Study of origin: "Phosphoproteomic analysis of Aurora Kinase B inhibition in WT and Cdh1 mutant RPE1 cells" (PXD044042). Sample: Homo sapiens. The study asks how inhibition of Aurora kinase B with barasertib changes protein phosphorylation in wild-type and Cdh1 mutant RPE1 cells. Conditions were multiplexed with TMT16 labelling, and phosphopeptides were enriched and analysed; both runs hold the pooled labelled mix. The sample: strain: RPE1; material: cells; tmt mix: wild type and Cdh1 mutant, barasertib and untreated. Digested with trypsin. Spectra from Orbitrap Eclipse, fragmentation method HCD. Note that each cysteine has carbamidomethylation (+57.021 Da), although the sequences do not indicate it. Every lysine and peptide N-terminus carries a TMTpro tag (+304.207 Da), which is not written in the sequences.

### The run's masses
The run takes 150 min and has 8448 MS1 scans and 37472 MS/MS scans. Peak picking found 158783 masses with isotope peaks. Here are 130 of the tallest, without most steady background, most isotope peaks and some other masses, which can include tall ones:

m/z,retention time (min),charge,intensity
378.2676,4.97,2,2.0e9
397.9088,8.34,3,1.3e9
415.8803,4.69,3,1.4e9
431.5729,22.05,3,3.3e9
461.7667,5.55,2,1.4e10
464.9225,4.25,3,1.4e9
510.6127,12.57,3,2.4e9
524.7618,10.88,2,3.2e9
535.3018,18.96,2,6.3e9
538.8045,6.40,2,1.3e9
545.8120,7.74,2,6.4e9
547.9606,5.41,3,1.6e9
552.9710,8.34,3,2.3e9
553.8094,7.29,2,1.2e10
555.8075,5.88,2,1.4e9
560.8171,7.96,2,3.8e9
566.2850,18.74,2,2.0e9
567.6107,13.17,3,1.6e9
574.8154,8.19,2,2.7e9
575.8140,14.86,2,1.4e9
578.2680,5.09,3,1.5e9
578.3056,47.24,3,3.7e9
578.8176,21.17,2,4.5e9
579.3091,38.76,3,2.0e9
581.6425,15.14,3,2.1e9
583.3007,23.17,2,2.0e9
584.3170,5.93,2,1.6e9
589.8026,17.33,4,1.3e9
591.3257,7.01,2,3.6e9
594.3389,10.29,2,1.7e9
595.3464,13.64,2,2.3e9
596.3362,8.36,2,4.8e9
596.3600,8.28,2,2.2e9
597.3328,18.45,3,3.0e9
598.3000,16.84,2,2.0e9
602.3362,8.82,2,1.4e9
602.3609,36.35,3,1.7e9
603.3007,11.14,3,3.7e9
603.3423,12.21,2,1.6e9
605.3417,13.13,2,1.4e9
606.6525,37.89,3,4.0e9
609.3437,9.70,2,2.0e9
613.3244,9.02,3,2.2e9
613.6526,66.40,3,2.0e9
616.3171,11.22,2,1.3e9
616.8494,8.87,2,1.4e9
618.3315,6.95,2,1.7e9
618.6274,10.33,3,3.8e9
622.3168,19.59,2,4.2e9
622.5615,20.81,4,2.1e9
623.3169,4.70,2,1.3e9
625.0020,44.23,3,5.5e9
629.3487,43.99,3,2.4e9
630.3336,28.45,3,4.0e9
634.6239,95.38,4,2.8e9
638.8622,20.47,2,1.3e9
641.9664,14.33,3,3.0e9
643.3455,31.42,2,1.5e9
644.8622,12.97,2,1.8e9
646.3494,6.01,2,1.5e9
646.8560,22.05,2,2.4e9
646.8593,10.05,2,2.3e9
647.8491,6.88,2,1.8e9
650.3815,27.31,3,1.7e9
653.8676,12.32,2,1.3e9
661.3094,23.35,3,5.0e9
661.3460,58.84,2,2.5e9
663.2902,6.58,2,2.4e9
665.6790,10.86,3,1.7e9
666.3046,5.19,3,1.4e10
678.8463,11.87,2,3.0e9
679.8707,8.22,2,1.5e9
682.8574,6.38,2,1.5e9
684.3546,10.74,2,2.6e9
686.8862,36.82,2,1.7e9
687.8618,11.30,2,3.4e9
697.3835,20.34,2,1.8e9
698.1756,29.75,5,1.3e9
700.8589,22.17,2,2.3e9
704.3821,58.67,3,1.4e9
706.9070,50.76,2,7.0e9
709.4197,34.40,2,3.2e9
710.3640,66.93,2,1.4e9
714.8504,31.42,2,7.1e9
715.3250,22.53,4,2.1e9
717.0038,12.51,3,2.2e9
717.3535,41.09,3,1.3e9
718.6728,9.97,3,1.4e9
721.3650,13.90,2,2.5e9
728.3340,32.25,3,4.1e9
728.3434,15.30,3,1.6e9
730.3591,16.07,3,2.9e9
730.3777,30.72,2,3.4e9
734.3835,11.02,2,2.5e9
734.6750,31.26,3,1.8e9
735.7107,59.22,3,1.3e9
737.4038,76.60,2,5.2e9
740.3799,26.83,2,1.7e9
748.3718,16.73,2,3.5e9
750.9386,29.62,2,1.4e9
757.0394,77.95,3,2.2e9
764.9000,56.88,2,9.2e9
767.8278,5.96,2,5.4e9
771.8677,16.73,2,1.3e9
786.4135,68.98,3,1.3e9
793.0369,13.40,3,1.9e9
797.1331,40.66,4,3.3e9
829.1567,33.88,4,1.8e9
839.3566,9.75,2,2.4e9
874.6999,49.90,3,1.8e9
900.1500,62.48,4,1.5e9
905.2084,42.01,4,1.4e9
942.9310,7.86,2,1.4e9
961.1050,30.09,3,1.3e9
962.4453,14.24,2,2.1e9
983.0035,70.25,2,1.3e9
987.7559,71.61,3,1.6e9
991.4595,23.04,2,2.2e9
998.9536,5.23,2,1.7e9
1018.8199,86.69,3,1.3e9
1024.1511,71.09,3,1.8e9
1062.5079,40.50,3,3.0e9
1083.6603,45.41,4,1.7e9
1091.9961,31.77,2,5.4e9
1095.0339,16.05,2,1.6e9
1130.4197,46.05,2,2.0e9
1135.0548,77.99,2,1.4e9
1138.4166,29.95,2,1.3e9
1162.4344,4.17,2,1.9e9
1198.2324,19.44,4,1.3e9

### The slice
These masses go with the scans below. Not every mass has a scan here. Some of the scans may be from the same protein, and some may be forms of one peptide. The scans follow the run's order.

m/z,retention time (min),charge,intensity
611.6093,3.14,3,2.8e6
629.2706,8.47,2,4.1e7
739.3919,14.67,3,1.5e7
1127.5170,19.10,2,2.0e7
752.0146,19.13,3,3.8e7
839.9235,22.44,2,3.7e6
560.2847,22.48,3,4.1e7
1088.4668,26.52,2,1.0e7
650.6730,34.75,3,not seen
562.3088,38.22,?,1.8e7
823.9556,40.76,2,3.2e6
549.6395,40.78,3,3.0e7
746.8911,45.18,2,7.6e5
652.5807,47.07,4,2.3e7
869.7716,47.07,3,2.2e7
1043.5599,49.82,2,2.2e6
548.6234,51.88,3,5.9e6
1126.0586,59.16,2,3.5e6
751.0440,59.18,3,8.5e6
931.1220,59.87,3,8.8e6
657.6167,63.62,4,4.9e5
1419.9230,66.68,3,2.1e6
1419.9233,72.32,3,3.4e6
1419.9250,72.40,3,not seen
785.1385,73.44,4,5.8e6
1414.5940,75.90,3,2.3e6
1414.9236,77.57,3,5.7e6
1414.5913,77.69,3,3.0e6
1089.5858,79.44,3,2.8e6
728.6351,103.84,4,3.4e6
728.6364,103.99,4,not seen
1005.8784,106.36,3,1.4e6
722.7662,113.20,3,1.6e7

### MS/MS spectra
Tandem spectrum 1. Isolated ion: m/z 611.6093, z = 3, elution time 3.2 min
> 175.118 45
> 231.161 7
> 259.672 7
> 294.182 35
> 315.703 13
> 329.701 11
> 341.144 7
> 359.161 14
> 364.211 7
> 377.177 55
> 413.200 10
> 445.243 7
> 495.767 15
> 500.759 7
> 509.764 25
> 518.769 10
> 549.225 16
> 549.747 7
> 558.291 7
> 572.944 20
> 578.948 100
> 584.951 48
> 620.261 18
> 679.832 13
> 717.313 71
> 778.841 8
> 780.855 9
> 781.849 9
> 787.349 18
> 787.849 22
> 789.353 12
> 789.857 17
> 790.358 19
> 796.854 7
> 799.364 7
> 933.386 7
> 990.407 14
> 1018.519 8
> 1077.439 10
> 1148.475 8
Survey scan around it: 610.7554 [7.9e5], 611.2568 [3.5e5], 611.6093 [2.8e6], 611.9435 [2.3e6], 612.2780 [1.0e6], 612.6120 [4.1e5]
Interpreted peaks:
175.118 y1
377.177 y3
549.225 y5
620.261 y6
717.313 y7
359.161 y7^2
933.386 y9
990.407 y10
1077.439 y11
1148.475 y12
231.161 b1^2
259.672 b2^2
294.182 b3-H3PO4^2
329.701 b4-H3PO4^2
413.200 b5-H2O^2
445.243 b7-H3PO4^2
1018.519 b8-H3PO4
509.764 b8-H3PO4^2
549.747 b8-H2O^2
558.291 b9-H3PO4^2
679.832 b12-H3PO4^2
780.855 b14-H3PO4^2
578.948 precursor-H3PO4^3
341.144 int PAGD
Plausible peptides:
#1 RGS(ph)ASGSEPAGDSDR, 0.99

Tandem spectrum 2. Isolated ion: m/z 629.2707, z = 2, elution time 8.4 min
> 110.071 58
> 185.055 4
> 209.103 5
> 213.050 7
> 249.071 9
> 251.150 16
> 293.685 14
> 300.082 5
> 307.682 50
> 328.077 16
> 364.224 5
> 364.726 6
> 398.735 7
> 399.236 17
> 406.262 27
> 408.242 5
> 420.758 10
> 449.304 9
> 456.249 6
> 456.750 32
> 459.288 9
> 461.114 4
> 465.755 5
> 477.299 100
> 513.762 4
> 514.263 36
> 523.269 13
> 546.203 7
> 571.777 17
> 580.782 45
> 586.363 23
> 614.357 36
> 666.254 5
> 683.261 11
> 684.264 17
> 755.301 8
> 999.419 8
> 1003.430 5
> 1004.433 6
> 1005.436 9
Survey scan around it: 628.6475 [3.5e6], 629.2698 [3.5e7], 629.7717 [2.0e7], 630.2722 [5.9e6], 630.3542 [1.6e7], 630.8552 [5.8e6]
Interpreted peaks:
249.071 y2
406.262 b1
477.299 b2
614.357 b3
364.224 b4^2
546.203 y5-H3PO4
683.261 y6-H3PO4
459.288 b2-H2O
398.735 b5-H3PO4^2
456.249 b6-H3PO4^2
513.762 b7-H3PO4^2
449.304 a2
586.363 a3
209.103 int AH
251.150 int HL
110.071 H immonium
Plausible peptides:
#1 TAHLS(ph)DDD, 0.99

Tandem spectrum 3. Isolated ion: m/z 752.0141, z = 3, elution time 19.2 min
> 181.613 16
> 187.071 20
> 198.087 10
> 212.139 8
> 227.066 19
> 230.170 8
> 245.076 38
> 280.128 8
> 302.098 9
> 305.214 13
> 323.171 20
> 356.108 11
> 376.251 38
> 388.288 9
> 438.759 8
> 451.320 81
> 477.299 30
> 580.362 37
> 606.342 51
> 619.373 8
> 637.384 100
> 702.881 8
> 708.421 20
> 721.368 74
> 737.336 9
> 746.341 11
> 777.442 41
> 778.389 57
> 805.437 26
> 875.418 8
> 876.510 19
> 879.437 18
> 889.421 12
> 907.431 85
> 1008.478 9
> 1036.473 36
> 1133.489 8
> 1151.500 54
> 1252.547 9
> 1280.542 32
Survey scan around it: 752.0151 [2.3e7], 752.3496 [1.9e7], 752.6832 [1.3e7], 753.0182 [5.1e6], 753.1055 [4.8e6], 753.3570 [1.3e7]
Interpreted peaks:
451.320 y1
580.362 y2
637.384 y3
708.421 y4
875.418 y5
376.251 b1
477.299 b2
606.342 b3
721.368 b4
778.389 b5
907.431 b6
1036.473 b7
1151.500 b8
1280.542 b9
619.373 y3-H2O
777.442 y5-H3PO4
876.510 y6-H3PO4
438.759 y6-H3PO4^2
889.421 b6-H2O
1133.489 b8-H2O
879.437 a6
1008.478 a7
1252.547 a9
746.341 precursor-NH3^3
187.071 int GE
227.066 int ED-H2O
245.076 int ED
302.098 int EDG
305.214 tag ion
Plausible peptides:
#1 ATEDGEEDEVS(ph)AGEK, 0.99

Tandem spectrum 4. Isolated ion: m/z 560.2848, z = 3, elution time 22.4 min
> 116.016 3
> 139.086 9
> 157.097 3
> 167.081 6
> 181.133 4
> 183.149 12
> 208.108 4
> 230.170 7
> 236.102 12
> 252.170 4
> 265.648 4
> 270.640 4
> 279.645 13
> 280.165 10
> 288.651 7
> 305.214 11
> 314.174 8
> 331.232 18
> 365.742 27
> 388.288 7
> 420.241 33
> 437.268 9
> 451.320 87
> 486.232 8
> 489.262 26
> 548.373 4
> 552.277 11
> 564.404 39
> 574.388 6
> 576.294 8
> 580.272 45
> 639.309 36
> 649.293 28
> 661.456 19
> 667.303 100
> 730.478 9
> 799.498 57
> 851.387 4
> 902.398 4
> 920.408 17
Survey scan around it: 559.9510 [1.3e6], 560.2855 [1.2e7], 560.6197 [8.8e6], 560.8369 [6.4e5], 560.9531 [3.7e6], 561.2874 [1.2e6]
Interpreted peaks:
451.320 y1
564.404 y2
661.456 y3
331.232 y3^2
420.241 b1
580.272 b2
667.303 b3
851.387 b5
730.478 y4-H3PO4
365.742 y4-H3PO4^2
649.293 b3-H2O
920.408 b6-H3PO4
552.277 a2
639.309 a3
305.214 tag ion
Plausible peptides:
#1 DCSPSS(ph)PLK, 0.99

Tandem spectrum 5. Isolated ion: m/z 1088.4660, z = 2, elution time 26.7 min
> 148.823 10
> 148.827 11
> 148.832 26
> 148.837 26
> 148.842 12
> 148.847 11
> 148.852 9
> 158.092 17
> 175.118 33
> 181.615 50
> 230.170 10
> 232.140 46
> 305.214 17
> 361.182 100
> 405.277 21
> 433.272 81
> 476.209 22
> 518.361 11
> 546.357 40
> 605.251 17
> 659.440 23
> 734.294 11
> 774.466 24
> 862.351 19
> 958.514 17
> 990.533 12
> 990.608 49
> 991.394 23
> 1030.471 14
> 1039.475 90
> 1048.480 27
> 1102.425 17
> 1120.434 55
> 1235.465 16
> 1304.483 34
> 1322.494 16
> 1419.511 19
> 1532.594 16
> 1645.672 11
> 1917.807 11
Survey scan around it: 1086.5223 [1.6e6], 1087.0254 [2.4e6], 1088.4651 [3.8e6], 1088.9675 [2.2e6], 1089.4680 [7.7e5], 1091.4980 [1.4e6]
Interpreted peaks:
175.118 y1
232.140 y2
361.182 y3
476.209 y4
605.251 y5
734.294 y6
862.351 y7
991.394 y8
1120.434 y9
1235.465 y10
433.272 b1
546.357 b2
659.440 b3
774.466 b4
158.092 y1-NH3
1102.425 y9-H2O
1304.483 y11-H3PO4
1419.511 y12-H3PO4
1532.594 y13-H3PO4
1645.672 y14-H3PO4
958.514 b6-H3PO4
405.277 a1
518.361 a2
1039.475 precursor-H3PO4^2
305.214 tag ion
Plausible peptides:
#1 QLLDS(ph)DEEQEEDEGR, 0.99

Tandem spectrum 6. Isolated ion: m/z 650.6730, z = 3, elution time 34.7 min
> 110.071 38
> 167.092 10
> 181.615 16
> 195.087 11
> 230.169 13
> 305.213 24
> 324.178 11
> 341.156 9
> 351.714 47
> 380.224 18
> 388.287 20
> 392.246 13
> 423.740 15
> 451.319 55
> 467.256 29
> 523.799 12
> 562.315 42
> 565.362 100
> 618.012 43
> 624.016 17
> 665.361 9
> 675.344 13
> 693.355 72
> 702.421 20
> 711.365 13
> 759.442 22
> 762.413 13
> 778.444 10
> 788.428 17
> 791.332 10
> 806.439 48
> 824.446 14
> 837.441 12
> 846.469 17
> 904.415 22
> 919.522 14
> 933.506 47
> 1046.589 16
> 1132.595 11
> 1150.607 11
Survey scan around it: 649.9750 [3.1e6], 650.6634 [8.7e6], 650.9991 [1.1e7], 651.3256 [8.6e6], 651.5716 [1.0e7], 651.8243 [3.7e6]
Interpreted peaks:
451.319 y1
565.362 y2
702.421 y3
351.714 y3^2
759.442 y4
380.224 y4^2
846.469 y5
423.740 y5^2
933.506 y6
467.256 y6^2
1046.589 y7
523.799 y7^2
392.246 b1
791.332 b4
904.415 b5
562.315 b3-H3PO4
693.355 b4-H3PO4
806.439 b5-H3PO4
919.522 b6-H3PO4
1150.607 b9-H3PO4
618.012 precursor-H3PO4^3
167.092 int GH-CO
195.087 int GH
110.071 H immonium
305.213 tag ion
Plausible peptides:
#1 STS(ph)MLISSGHNK, 0.70
#2 ST(ph)SMLISSGHNK, 0.25

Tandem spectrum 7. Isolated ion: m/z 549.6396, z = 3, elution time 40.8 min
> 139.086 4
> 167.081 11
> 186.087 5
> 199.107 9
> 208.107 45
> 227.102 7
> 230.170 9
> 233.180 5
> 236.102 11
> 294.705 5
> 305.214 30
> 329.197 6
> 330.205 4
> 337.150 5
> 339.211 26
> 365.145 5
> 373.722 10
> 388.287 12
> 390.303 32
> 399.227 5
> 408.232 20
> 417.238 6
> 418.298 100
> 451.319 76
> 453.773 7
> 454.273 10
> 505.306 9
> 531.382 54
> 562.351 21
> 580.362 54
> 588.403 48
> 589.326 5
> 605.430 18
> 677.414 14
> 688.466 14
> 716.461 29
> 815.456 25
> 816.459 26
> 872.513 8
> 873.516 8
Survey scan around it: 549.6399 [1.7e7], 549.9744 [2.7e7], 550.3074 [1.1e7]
Interpreted peaks:
451.319 y1
580.362 y2
677.414 y3
339.211 y3^2
418.298 b1
531.382 b2
588.403 b3
716.461 b4
562.351 y2-H2O
330.205 y3-H2O^2
373.722 y4-H3PO4^2
417.238 y5-H3PO4^2
872.513 b6-H3PO4
390.303 a1
688.466 a4
186.087 int GQ
199.107 int PE-CO
227.102 int PE
305.214 tag ion
873.516 b6-H3PO4 isotope
Plausible peptides:
#1 ILGQSS(ph)PEK, 0.95

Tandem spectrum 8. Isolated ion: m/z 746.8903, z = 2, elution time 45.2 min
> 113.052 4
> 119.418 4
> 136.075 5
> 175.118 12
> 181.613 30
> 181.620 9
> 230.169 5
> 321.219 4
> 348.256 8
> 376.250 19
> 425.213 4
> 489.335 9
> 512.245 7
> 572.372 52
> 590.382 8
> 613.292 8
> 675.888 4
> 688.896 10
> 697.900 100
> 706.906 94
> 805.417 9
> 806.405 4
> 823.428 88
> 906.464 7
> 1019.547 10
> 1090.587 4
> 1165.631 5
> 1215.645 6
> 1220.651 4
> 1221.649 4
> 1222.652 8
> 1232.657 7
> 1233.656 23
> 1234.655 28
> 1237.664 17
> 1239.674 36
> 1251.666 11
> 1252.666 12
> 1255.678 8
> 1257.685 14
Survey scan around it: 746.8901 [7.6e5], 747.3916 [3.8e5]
Interpreted peaks:
175.118 y1
425.213 y3
512.245 y4
613.292 y5
823.428 y7
376.250 b1
489.335 b2
805.417 y7-H2O
806.405 y7-NH3
906.464 y8-H3PO4
1019.547 y9-H3PO4
572.372 b3-H3PO4
348.256 a1
697.900 precursor-H3PO4^2
136.075 Y immonium
Plausible peptides:
#1 ALT(ph)PLTSSYR, 0.99

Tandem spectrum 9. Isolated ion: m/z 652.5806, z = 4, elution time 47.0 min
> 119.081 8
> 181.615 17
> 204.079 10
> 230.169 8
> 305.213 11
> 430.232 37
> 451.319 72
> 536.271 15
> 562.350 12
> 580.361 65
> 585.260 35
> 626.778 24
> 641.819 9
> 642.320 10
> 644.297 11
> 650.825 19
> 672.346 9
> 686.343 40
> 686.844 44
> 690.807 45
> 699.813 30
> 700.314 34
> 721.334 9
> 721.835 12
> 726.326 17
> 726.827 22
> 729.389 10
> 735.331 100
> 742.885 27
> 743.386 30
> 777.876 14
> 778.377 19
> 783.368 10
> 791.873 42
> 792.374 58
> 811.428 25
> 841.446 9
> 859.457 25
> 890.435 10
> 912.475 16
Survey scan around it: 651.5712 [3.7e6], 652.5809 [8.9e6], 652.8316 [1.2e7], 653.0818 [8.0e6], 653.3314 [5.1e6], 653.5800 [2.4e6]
Interpreted peaks:
451.319 y1
580.361 y2
811.428 y4
912.475 y5
585.260 b7^2
699.813 b9^2
735.331 b10^2
791.873 b11^2
562.350 y2-H2O
859.457 b5-H3PO4
430.232 b5-H3PO4^2
536.271 b7-H3PO4^2
626.778 b8-H2O^2
650.825 b9-H3PO4^2
690.807 b9-H2O^2
686.343 b10-H3PO4^2
726.326 b10-H2O^2
742.885 b11-H3PO4^2
305.213 tag ion
686.844 b10-H3PO4^2 isotope
700.314 b9^2 isotope
726.827 b10-H2O^2 isotope
743.386 b11-H3PO4^2 isotope
792.374 b11^2 isotope
Plausible peptides:
#1 EARES(ph)PDTQALLTCAEK, 0.99

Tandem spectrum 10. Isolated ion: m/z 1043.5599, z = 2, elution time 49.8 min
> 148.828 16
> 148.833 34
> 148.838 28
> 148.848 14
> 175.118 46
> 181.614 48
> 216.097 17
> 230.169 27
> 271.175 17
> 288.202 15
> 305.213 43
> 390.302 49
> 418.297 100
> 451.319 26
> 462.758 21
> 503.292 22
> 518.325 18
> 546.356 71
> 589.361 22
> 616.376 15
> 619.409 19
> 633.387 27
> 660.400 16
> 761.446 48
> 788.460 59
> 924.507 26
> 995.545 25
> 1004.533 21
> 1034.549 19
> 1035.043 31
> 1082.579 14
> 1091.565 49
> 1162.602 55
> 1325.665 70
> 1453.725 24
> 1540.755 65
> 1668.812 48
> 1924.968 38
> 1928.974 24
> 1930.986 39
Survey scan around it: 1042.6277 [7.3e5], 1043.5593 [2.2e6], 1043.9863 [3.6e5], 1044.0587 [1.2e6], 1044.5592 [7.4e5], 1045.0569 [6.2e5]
Interpreted peaks:
175.118 y1
288.202 y2
503.292 y4
616.376 y5
788.460 y7
1004.533 y9
1091.565 y10
1162.602 y11
1325.665 y12
1453.725 y13
1540.755 y14
1668.812 y15
418.297 b1
546.356 b2
633.387 b3
761.446 b4
924.507 b5
995.545 b6
1082.579 b7
271.175 y2-NH3
390.302 a1
1034.549 precursor-H2O^2
1035.043 precursor-NH3^2
216.097 int QS
305.213 tag ion
Plausible peptides:
#1 LQSQYASSEATISQLR, 0.99

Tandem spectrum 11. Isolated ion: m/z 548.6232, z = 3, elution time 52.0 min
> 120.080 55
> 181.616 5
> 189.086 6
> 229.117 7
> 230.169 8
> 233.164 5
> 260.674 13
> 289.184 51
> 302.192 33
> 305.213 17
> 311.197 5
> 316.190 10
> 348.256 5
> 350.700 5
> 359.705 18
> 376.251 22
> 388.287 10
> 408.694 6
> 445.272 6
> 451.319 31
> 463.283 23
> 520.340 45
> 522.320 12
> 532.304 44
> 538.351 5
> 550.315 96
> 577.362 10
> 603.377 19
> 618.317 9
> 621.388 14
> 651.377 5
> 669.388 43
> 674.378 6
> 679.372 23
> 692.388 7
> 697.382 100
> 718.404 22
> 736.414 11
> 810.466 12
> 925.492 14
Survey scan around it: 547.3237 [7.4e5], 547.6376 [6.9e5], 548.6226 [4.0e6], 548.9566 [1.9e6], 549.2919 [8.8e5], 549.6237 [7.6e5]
Interpreted peaks:
451.319 y1
618.317 y2
376.251 b1
463.283 b2
550.315 b3
697.382 b4
810.466 b5
925.492 b6
520.340 y2-H3PO4
260.674 y2-H3PO4^2
621.388 y3-H3PO4
311.197 y3-H3PO4^2
736.414 y4-H3PO4
408.694 y4-H2O^2
445.272 b2-H2O
532.304 b3-H2O
679.372 b4-H2O
348.256 a1
522.320 a3
669.388 a4
229.117 int LD
120.080 F immonium
305.213 tag ion
Plausible peptides:
#1 ASSFLDTS(ph)K, 0.99

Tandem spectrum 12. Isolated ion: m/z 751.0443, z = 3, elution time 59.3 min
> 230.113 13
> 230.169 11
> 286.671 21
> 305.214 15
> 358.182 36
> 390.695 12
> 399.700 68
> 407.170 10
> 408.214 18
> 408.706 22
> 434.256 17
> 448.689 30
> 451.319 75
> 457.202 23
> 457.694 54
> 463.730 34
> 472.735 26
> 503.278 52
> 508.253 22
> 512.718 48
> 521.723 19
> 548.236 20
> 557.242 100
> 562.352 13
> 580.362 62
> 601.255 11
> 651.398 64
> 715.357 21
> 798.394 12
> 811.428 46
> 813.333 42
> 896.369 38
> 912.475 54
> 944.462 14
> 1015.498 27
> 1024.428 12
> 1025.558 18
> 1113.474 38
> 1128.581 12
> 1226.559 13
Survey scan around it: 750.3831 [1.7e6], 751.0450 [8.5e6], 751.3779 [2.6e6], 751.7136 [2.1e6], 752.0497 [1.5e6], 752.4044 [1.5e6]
Against scan 9, this peptide measures about 356.18 Da lighter. Shared peaks include scan 9's y1, y2, y4 and y5.
Interpreted peaks:
451.319 y1
580.362 y2
651.398 y3
811.428 y4
912.475 y5
1025.558 y6
434.256 b1
601.255 b2
813.333 b4
1113.474 b7
1226.559 b8
562.352 y2-H2O
503.278 b2-H3PO4
715.357 b4-H3PO4
896.369 b5-H2O
944.462 b6-H3PO4
1024.428 b6-H2O
1015.498 b7-H3PO4
1128.581 b8-H3PO4
230.113 int TQ
305.214 tag ion
Plausible peptides:
#1 ES(ph)PDTQALLTCAEK, 0.99

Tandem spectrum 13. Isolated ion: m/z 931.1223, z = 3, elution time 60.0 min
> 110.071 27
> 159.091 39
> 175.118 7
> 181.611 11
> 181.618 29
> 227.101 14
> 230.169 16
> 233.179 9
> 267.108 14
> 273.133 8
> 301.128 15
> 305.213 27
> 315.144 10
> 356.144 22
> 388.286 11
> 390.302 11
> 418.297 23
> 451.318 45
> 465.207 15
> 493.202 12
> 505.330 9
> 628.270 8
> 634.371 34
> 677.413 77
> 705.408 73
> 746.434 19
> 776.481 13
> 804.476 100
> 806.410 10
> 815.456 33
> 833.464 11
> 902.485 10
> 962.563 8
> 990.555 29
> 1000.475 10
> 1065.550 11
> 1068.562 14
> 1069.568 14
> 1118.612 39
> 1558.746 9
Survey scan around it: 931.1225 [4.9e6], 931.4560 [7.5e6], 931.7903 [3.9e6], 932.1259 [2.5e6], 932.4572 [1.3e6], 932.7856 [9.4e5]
Interpreted peaks:
451.318 y1
677.413 y3
418.297 b1
505.330 b2
634.371 b3
705.408 b4
804.476 b5
990.555 b6
1118.612 b7
746.434 y4-H3PO4
833.464 y5-H3PO4
390.302 a1
776.481 a5
962.563 a6
227.101 int PE
267.108 int EH
273.133 int HY-CO
301.128 int HY
315.144 int WQ
356.144 int PEE
493.202 int PEEH
110.071 H immonium
159.091 W immonium
305.213 tag ion
Plausible peptides:
#1 LSEAVWQPEEHYSSS(ph)PEK, 0.90

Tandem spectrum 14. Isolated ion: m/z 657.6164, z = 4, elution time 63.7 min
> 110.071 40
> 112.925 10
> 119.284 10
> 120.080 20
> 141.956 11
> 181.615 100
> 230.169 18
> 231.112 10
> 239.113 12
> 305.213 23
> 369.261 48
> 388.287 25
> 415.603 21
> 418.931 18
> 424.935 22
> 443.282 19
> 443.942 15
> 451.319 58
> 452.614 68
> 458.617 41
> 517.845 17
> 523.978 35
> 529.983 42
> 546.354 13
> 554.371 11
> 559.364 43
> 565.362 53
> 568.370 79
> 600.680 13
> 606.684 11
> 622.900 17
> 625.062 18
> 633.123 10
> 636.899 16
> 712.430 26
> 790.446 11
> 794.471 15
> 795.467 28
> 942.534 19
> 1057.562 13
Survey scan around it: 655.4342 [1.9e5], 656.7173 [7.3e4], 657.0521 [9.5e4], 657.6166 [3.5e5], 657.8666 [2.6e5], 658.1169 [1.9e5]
Interpreted peaks:
451.319 y1
565.362 y2
712.430 y3
369.261 b1^2
517.845 b4^2
568.370 b5^2
636.899 b6^2
424.935 b6^3
458.617 b7^3
794.471 b9^2
529.983 b9^3
795.467 y4-H3PO4
942.534 y5-H3PO4
1057.562 y6-H3PO4
559.364 b5-H2O^2
633.123 precursor-H3PO4^4
239.113 int TH
110.071 H immonium
120.080 F immonium
305.213 tag ion
Plausible peptides:
#1 KPISTHTVDFT(ph)FNK, 0.99

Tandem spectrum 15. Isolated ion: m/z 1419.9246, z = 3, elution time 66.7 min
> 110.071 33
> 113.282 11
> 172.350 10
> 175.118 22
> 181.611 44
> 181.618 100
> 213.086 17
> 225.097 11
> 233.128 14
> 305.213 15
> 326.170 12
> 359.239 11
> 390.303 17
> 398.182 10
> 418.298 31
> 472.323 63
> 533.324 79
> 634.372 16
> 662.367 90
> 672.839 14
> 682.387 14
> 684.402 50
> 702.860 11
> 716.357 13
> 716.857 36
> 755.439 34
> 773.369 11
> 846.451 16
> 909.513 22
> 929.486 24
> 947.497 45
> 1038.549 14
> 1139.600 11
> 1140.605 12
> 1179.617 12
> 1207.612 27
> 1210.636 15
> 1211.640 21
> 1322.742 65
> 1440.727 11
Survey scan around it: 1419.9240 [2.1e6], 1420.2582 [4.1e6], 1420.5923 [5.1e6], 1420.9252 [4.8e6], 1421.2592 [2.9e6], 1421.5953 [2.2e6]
Interpreted peaks:
175.118 y1
359.239 y3
472.323 y4
684.402 y6
755.439 y7
418.298 b1
533.324 b2
662.367 b3
846.451 b5
947.497 b6
1207.612 b8
672.839 b9^2
716.357 b10^2
909.513 y9-CH4SO
1038.549 y10-CH4SO
1139.600 y11-CH4SO
1210.636 y12-CH4SO
1440.727 y14-CH4SO
929.486 b6-H2O
390.303 a1
634.372 a3
1179.617 a8
213.086 int PD
225.097 int HS
326.170 int PDI
398.182 int PYH
110.071 H immonium
305.213 tag ion
1140.605 y11-CH4SO isotope
1211.640 y12-CH4SO isotope
Plausible peptides:
#1 IDEPSTPYHSMM(ox)GDDEDACS(ph)DTEATEAM(ox)APDILAR, 0.25
#2 IDEPSTPYHSM(ox)MGDDEDACS(ph)DTEATEAM(ox)APDILAR, 0.20
#3 IDEPSTPYHSM(ox)MGDDEDACSDTEAT(ph)EAM(ox)APDILAR, 0.15
#4 IDEPSTPYHSM(ox)MGDDEDACSDT(ph)EATEAM(ox)APDILAR, 0.15

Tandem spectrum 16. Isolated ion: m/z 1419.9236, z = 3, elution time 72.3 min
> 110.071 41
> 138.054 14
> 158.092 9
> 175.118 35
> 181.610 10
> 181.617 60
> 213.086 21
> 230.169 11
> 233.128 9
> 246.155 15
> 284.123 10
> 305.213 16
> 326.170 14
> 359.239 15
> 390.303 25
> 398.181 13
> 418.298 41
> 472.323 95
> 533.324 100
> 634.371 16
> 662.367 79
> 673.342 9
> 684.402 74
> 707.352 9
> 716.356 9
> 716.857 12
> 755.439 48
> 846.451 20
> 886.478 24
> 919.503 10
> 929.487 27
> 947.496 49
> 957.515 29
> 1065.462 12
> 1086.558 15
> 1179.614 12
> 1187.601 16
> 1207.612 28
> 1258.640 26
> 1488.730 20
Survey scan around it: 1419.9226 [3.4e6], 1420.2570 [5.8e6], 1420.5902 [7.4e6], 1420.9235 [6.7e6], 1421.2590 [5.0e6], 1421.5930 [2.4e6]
Interpreted peaks:
175.118 y1
246.155 y2
359.239 y3
472.323 y4
684.402 y6
755.439 y7
886.478 y8
957.515 y9
1086.558 y10
1187.601 y11
1258.640 y12
1488.730 y14
418.298 b1
533.324 b2
662.367 b3
846.451 b5
947.496 b6
1207.612 b8
158.092 y1-NH3
929.487 b6-H2O
707.352 b10-H3PO4^2
390.303 a1
634.371 a3
919.503 a6
1179.614 a8
213.086 int PD
284.123 int APD
326.170 int PDI
398.181 int PYH
110.071 H immonium
305.213 tag ion
Plausible peptides:
#1 IDEPSTPYHS(ph)M(ox)M(ox)GDDEDACSDTEATEAMAPDILAR, 0.55
#2 IDEPSTPYHSM(ox)M(ox)GDDEDACS(ph)DTEATEAMAPDILAR, 0.45

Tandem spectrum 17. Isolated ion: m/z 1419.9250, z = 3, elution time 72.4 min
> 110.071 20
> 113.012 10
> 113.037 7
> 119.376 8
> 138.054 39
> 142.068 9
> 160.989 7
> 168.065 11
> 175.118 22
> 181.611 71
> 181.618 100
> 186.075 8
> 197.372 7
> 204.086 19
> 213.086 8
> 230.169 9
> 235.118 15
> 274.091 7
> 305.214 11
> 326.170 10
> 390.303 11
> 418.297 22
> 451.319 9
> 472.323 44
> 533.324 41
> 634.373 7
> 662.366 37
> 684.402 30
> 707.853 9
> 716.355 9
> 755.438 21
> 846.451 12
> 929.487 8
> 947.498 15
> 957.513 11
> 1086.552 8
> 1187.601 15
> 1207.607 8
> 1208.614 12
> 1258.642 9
Interpreted peaks:
175.118 y1
472.323 y4
684.402 y6
755.438 y7
957.513 y9
1086.552 y10
1187.601 y11
1258.642 y12
418.297 b1
533.324 b2
662.366 b3
846.451 b5
947.498 b6
1207.607 b8
716.355 b10^2
929.487 b6-H2O
390.303 a1
634.373 a3
213.086 int PD
326.170 int PDI
110.071 H immonium
305.214 tag ion
1208.614 b8 isotope
Plausible peptides:
#1 IDEPSTPYHSM(ox)M(ox)GDDEDACS(ph)DTEATEAMAPDILAR, 0.45
#2 IDEPSTPYHSM(ox)M(ox)GDDEDACSDT(ph)EATEAMAPDILAR, 0.25
#3 IDEPSTPYHS(ph)M(ox)M(ox)GDDEDACSDTEATEAMAPDILAR, 0.20

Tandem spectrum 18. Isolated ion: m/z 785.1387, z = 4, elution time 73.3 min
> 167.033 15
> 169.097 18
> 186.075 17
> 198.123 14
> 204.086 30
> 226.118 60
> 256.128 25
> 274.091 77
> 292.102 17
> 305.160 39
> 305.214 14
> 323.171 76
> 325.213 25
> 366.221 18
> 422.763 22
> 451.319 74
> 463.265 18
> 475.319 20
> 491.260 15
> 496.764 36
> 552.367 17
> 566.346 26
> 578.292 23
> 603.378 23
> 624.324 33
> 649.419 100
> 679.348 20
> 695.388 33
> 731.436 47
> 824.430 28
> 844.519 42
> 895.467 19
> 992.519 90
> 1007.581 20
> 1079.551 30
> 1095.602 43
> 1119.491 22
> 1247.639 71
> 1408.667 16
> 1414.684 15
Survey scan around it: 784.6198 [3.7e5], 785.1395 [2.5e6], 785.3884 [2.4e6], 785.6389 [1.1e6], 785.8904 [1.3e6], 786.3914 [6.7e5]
Interpreted peaks:
451.319 y1
552.367 y2
649.419 y3
325.213 y3^2
475.319 b2
603.378 b3
731.436 b4
844.519 b5
1007.581 b6
186.075 HexNAc-H2O oxonium
204.086 HexNAc oxonium
274.091 NeuAc-H2O oxonium
292.102 NeuAc oxonium
1095.602 Y0^2
305.214 tag ion
Plausible peptides:
#1 GIQQLYGGESGFPTK with O-linked sugar of composition HexNAc1Hex1NeuAc2 (+947.323 Da); the site is not settled, 0.90

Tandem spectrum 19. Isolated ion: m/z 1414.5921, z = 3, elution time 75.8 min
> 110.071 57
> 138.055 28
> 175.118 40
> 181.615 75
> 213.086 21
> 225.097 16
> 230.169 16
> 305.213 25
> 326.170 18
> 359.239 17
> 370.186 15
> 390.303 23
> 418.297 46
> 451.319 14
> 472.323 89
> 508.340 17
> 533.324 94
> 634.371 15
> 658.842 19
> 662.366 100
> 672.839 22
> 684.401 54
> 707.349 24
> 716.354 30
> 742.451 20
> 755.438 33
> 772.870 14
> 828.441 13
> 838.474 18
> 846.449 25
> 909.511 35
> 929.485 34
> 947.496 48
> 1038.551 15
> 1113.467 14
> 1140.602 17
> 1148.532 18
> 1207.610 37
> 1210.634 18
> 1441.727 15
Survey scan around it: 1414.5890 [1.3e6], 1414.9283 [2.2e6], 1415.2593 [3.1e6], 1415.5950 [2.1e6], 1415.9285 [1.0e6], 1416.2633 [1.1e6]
Interpreted peaks:
175.118 y1
359.239 y3
472.323 y4
684.401 y6
755.438 y7
418.297 b1
533.324 b2
662.366 b3
846.449 b5
947.496 b6
1207.610 b8
672.839 b9^2
838.474 y8-CH4SO
909.511 y9-CH4SO
1038.551 y10-CH4SO
1210.634 y12-CH4SO
828.441 b5-H2O
929.485 b6-H2O
707.349 b10-H3PO4^2
772.870 b11-H3PO4^2
390.303 a1
634.371 a3
213.086 int PD
326.170 int PDI
110.071 H immonium
305.213 tag ion
Plausible peptides:
#1 IDEPSTPYHS(ph)MMGDDEDACSDTEATEAM(ox)APDILAR, 0.60
#2 IDEPSTPYHSMMGDDEDACS(ph)DTEATEAM(ox)APDILAR, 0.10
#3 IDEPSTPYHSMMGDDEDACSDTEAT(ph)EAM(ox)APDILAR, 0.05
#4 IDEPSTPYHSMMGDDEDACSDT(ph)EATEAM(ox)APDILAR, 0.05

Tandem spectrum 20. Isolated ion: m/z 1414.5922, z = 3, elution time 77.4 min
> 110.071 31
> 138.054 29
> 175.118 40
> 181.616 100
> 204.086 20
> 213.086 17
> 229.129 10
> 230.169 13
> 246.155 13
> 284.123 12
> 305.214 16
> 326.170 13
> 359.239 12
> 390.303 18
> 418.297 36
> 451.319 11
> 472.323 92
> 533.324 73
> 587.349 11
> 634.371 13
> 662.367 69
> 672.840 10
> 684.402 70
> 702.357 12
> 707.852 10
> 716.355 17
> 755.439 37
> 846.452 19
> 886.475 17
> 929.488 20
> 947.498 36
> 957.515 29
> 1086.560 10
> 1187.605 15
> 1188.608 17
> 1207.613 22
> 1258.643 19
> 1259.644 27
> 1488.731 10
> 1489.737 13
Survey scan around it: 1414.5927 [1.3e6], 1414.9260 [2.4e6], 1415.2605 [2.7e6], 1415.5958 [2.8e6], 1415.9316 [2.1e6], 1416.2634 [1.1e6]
Interpreted peaks:
175.118 y1
246.155 y2
359.239 y3
472.323 y4
587.349 y5
684.402 y6
755.439 y7
886.475 y8
957.515 y9
1086.560 y10
1187.605 y11
1258.643 y12
1488.731 y14
418.297 b1
533.324 b2
662.367 b3
846.452 b5
947.498 b6
1207.613 b8
672.840 b9^2
716.355 b10^2
229.129 y2-NH3
929.488 b6-H2O
390.303 a1
634.371 a3
213.086 int PD
284.123 int APD
326.170 int PDI
110.071 H immonium
305.214 tag ion
1188.608 y11 isotope
1259.644 y12 isotope
1489.737 y14 isotope
Plausible peptides:
#1 IDEPSTPYHSMM(ox)GDDEDACS(ph)DTEATEAMAPDILAR, 0.45
#2 IDEPSTPYHSM(ox)MGDDEDACS(ph)DTEATEAMAPDILAR, 0.45
#3 IDEPSTPYHS(ph)M(ox)MGDDEDACSDTEATEAMAPDILAR, 0.05

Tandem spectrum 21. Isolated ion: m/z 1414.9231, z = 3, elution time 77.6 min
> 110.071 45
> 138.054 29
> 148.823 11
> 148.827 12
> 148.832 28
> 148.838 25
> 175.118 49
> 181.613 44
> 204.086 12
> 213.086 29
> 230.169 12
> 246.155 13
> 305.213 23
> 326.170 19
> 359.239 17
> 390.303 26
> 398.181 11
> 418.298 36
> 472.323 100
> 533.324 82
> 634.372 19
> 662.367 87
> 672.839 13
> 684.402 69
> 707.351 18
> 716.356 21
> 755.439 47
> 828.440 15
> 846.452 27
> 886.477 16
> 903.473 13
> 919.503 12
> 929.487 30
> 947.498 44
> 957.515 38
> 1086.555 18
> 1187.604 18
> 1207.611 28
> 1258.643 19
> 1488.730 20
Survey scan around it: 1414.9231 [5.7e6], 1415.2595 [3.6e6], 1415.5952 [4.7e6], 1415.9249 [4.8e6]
Interpreted peaks:
175.118 y1
246.155 y2
359.239 y3
472.323 y4
684.402 y6
755.439 y7
886.477 y8
957.515 y9
1086.555 y10
1187.604 y11
1258.643 y12
1488.730 y14
418.298 b1
533.324 b2
662.367 b3
846.452 b5
947.498 b6
1207.611 b8
672.839 b9^2
828.440 b5-H2O
929.487 b6-H2O
707.351 b10-H3PO4^2
390.303 a1
634.372 a3
919.503 a6
213.086 int PD
326.170 int PDI
398.181 int PYH
110.071 H immonium
305.213 tag ion
Plausible peptides:
#1 IDEPSTPYHS(ph)M(ox)MGDDEDACSDTEATEAMAPDILAR at M+1, 0.35
#2 IDEPSTPYHSMM(ox)GDDEDACS(ph)DTEATEAMAPDILAR at M+1, 0.35
#3 IDEPSTPYHSM(ox)MGDDEDACS(ph)DTEATEAMAPDILAR at M+1, 0.30

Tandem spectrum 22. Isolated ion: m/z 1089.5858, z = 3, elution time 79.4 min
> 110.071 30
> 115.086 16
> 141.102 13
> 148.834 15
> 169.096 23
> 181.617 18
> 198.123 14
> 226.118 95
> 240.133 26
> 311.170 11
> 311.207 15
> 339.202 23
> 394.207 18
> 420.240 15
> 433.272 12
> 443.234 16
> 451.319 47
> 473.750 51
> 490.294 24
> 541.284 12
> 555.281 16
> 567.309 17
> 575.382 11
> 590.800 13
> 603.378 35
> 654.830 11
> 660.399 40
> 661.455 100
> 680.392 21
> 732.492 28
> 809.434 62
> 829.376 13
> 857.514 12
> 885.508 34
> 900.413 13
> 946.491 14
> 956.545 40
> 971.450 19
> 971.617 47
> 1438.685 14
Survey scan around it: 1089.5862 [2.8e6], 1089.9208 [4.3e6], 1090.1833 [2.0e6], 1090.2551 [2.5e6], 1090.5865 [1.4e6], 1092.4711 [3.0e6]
Interpreted peaks:
451.319 y1
661.455 y3
732.492 y4
971.617 y7
433.272 b2
490.294 b3
603.378 b4
660.399 b5
885.508 b7
956.545 b8
575.382 a4
857.514 a7
240.133 int APA
311.170 int PAAA
339.202 int PQI
394.207 int PQAP
Plausible peptides:
#1 GAGLGPQAPDSQAS(ph)PAPAPQIPAAAPLK, 0.60
#2 GAGLGPQAPDS(ph)QASPAPAPQIPAAAPLK, 0.30

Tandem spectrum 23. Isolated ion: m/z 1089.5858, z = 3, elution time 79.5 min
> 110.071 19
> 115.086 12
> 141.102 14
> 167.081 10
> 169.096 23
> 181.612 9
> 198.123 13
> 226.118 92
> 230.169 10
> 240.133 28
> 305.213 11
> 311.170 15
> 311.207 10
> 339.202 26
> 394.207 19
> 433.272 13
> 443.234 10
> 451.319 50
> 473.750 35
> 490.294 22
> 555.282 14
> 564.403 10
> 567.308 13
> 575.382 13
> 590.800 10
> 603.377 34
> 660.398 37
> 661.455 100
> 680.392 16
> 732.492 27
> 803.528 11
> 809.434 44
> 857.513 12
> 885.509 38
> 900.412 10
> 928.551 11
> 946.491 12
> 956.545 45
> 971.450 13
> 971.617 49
Interpreted peaks:
451.319 y1
564.403 y2
661.455 y3
732.492 y4
803.528 y5
971.617 y7
433.272 b2
490.294 b3
603.377 b4
660.398 b5
885.509 b7
956.545 b8
575.382 a4
857.513 a7
928.551 a8
141.102 int AP-CO
169.096 int AP
198.123 int PQ-CO
226.118 int PQ
240.133 int APA
311.170 int PAAA
339.202 int PQI
394.207 int PQAP
305.213 tag ion
Plausible peptides:
#1 GAGLGPQAPDSQAS(ph)PAPAPQIPAAAPLK, 0.60
#2 GAGLGPQAPDS(ph)QASPAPAPQIPAAAPLK, 0.30

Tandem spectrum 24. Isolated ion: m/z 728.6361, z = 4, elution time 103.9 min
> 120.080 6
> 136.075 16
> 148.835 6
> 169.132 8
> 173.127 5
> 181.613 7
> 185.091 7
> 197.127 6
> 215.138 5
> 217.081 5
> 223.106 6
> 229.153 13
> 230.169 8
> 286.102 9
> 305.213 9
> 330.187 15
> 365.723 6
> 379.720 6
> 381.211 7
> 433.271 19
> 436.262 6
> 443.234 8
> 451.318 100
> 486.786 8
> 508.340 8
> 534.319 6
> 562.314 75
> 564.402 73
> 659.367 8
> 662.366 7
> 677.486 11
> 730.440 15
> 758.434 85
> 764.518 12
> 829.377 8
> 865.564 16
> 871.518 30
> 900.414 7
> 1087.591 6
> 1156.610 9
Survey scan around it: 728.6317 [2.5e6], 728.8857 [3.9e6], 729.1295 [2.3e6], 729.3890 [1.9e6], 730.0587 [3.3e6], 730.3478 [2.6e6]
Interpreted peaks:
451.318 y1
564.402 y2
677.486 y3
764.518 y4
865.564 y5
433.271 b1
562.314 b2
659.367 b3
758.434 b4
871.518 b5
1087.591 b7
1156.610 b8-H2O
534.319 a2
730.440 a4
169.132 int PV-CO
185.091 int PS
197.127 int PV
215.138 int IT
217.081 int TD
136.075 Y immonium
305.213 tag ion
Plausible peptides:
#1 QEPVITDSYSGST(ph)PSITSLIK, 0.30
#2 QEPVITDS(ph)YSGSTPSITSLIK, 0.25
#3 QEPVITDSYS(ph)GSTPSITSLIK, 0.15
#4 QEPVITDSYSGS(ph)TPSITSLIK, 0.10

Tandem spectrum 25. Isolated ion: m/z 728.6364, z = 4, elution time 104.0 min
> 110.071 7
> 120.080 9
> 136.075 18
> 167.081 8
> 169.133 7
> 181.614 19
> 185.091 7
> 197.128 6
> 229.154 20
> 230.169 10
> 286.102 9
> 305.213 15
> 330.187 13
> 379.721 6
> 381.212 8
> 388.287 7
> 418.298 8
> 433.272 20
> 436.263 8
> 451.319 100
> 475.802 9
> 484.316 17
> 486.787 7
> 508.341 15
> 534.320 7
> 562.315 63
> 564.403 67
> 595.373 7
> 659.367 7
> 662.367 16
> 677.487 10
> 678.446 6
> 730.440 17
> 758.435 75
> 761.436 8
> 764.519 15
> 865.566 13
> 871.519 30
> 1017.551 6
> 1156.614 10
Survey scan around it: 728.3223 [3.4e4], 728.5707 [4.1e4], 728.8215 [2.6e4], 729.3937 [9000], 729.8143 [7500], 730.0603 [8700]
Interpreted peaks:
451.319 y1
564.403 y2
677.487 y3
764.519 y4
865.566 y5
433.272 b1
562.315 b2
659.367 b3
758.435 b4
871.519 b5
1156.614 b8-H2O
534.320 a2
730.440 a4
167.081 int PS-H2O
169.133 int PV-CO
185.091 int PS
197.128 int PV
136.075 Y immonium
305.213 tag ion
Plausible peptides:
#1 QEPVITDSYSGST(ph)PSITSLIK, 0.30
#2 QEPVITDS(ph)YSGSTPSITSLIK, 0.30
#3 QEPVITDSYS(ph)GSTPSITSLIK, 0.10
#4 QEPVITDSYSGS(ph)TPSITSLIK, 0.10

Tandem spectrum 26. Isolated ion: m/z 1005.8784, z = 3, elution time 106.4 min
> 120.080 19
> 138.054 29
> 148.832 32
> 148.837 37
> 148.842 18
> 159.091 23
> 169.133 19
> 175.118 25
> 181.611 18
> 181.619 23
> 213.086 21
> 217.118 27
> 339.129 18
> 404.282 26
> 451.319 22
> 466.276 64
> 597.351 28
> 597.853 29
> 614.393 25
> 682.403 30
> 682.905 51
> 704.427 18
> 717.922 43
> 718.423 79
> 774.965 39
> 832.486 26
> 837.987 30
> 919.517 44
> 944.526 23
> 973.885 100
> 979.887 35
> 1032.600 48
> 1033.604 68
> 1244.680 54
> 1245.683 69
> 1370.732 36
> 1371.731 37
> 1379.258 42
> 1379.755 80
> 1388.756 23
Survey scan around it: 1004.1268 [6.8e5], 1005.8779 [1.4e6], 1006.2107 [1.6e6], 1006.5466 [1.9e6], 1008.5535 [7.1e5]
Interpreted peaks:
175.118 y1
832.486 y8
919.517 y9
1032.600 y10
1244.680 y12
404.282 b1
597.351 b9^2
682.403 b11^2
717.922 b12^2
1370.732 y14-H3PO4
614.393 b3-NH3
597.853 b9^2 isotope
1245.683 y12 isotope
1371.731 y14-H3PO4 isotope
Plausible peptides:
#1 VARPPAAPELGALGS(ph)PDLSSLSLAVSR, 0.90

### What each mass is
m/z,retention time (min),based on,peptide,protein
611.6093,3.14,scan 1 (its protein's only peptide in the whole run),RGS(ph)ASGSEPAGDSDR,HLCS (rests on one peptide)
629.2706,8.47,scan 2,TAHLS(ph)DDD,TMEM44
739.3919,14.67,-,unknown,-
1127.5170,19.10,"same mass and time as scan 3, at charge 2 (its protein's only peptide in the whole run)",ATEDGEEDEVS(ph)AGEK,FANCD2 (rests on one peptide)
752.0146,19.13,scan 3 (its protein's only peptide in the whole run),ATEDGEEDEVS(ph)AGEK,FANCD2 (rests on one peptide)
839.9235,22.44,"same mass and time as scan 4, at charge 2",DCSPSS(ph)PLK,DMXL1
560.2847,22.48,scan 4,DCSPSS(ph)PLK,DMXL1
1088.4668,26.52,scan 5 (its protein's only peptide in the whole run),QLLDS(ph)DEEQEEDEGR,TIMELESS (rests on one peptide)
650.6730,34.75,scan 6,STS(ph)MLISSGHNK (site uncertain),DMXL1
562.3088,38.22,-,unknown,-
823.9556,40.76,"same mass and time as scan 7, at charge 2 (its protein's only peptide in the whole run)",ILGQSS(ph)PEK,ARID4A (rests on one peptide)
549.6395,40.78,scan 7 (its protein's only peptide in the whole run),ILGQSS(ph)PEK,ARID4A (rests on one peptide)
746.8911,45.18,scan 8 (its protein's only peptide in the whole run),ALT(ph)PLTSSYR,SEC24A (rests on one peptide)
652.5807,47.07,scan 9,EARES(ph)PDTQALLTCAEK,TMEM44
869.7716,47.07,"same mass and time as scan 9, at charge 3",EARES(ph)PDTQALLTCAEK,TMEM44
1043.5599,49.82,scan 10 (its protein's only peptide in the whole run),LQSQYASSEATISQLR,EEA1 (rests on one peptide)
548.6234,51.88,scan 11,ASSFLDTS(ph)K,DMXL1
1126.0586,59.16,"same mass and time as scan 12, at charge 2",ES(ph)PDTQALLTCAEK,TMEM44
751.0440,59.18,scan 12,ES(ph)PDTQALLTCAEK,TMEM44
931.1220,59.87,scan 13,LSEAVWQPEEHYSSS(ph)PEK,DMXL1
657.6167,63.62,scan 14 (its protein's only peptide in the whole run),KPISTHTVDFT(ph)FNK,ITGB5 (rests on one peptide)
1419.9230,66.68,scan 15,IDEPSTPYHSMM(ox)GDDEDACS(ph)DTEATEAM(ox)APDILAR (only a guess),"PPP1R2, if the peptide is right"
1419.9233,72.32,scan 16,IDEPSTPYHS(ph)M(ox)M(ox)GDDEDACSDTEATEAMAPDILAR (site uncertain),PPP1R2
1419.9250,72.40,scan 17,IDEPSTPYHSM(ox)M(ox)GDDEDACS(ph)DTEATEAMAPDILAR (site uncertain),PPP1R2
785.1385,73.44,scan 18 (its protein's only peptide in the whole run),"GIQQLYGGESGFPTK, carrying O-linked sugar of composition HexNAc1Hex1NeuAc2 (+947.323 Da) at an undetermined site",MMP14 (rests on one peptide)
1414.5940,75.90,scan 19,IDEPSTPYHS(ph)MMGDDEDACSDTEATEAM(ox)APDILAR (uncertain),"PPP1R2, if the peptide is right"
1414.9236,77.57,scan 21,IDEPSTPYHS(ph)M(ox)MGDDEDACSDTEATEAMAPDILAR at M+1 (site uncertain),PPP1R2
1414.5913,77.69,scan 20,IDEPSTPYHSMM(ox)GDDEDACS(ph)DTEATEAMAPDILAR (site uncertain),PPP1R2
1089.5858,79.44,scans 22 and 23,GAGLGPQAPDSQAS(ph)PAPAPQIPAAAPLK (site uncertain),BICRA
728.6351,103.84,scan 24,QEPVITDSYSGST(ph)PSITSLIK (site uncertain),DMXL1
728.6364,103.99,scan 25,QEPVITDSYSGST(ph)PSITSLIK (only a guess),"DMXL1, if the peptide is right"
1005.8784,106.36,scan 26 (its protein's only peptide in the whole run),VARPPAAPELGALGS(ph)PDLSSLSLAVSR,RELB (rests on one peptide)
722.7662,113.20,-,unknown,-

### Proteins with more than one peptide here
- Scans 2, 9 and 12: 3 peptides of Transmembrane protein 44 (TMEM44, Q2T9K0). These scans cover residues 329-345 and 468-475 of its 475 residues.
- Scans 4, 6, 11, 13 and 24: 5 peptides of DmX-like protein 1 (DMXL1, Q9Y485). These scans cover residues 572-583, 904-921, 1247-1267 and 1894-1911 of its 3027 residues. Scan 25 may belong here too.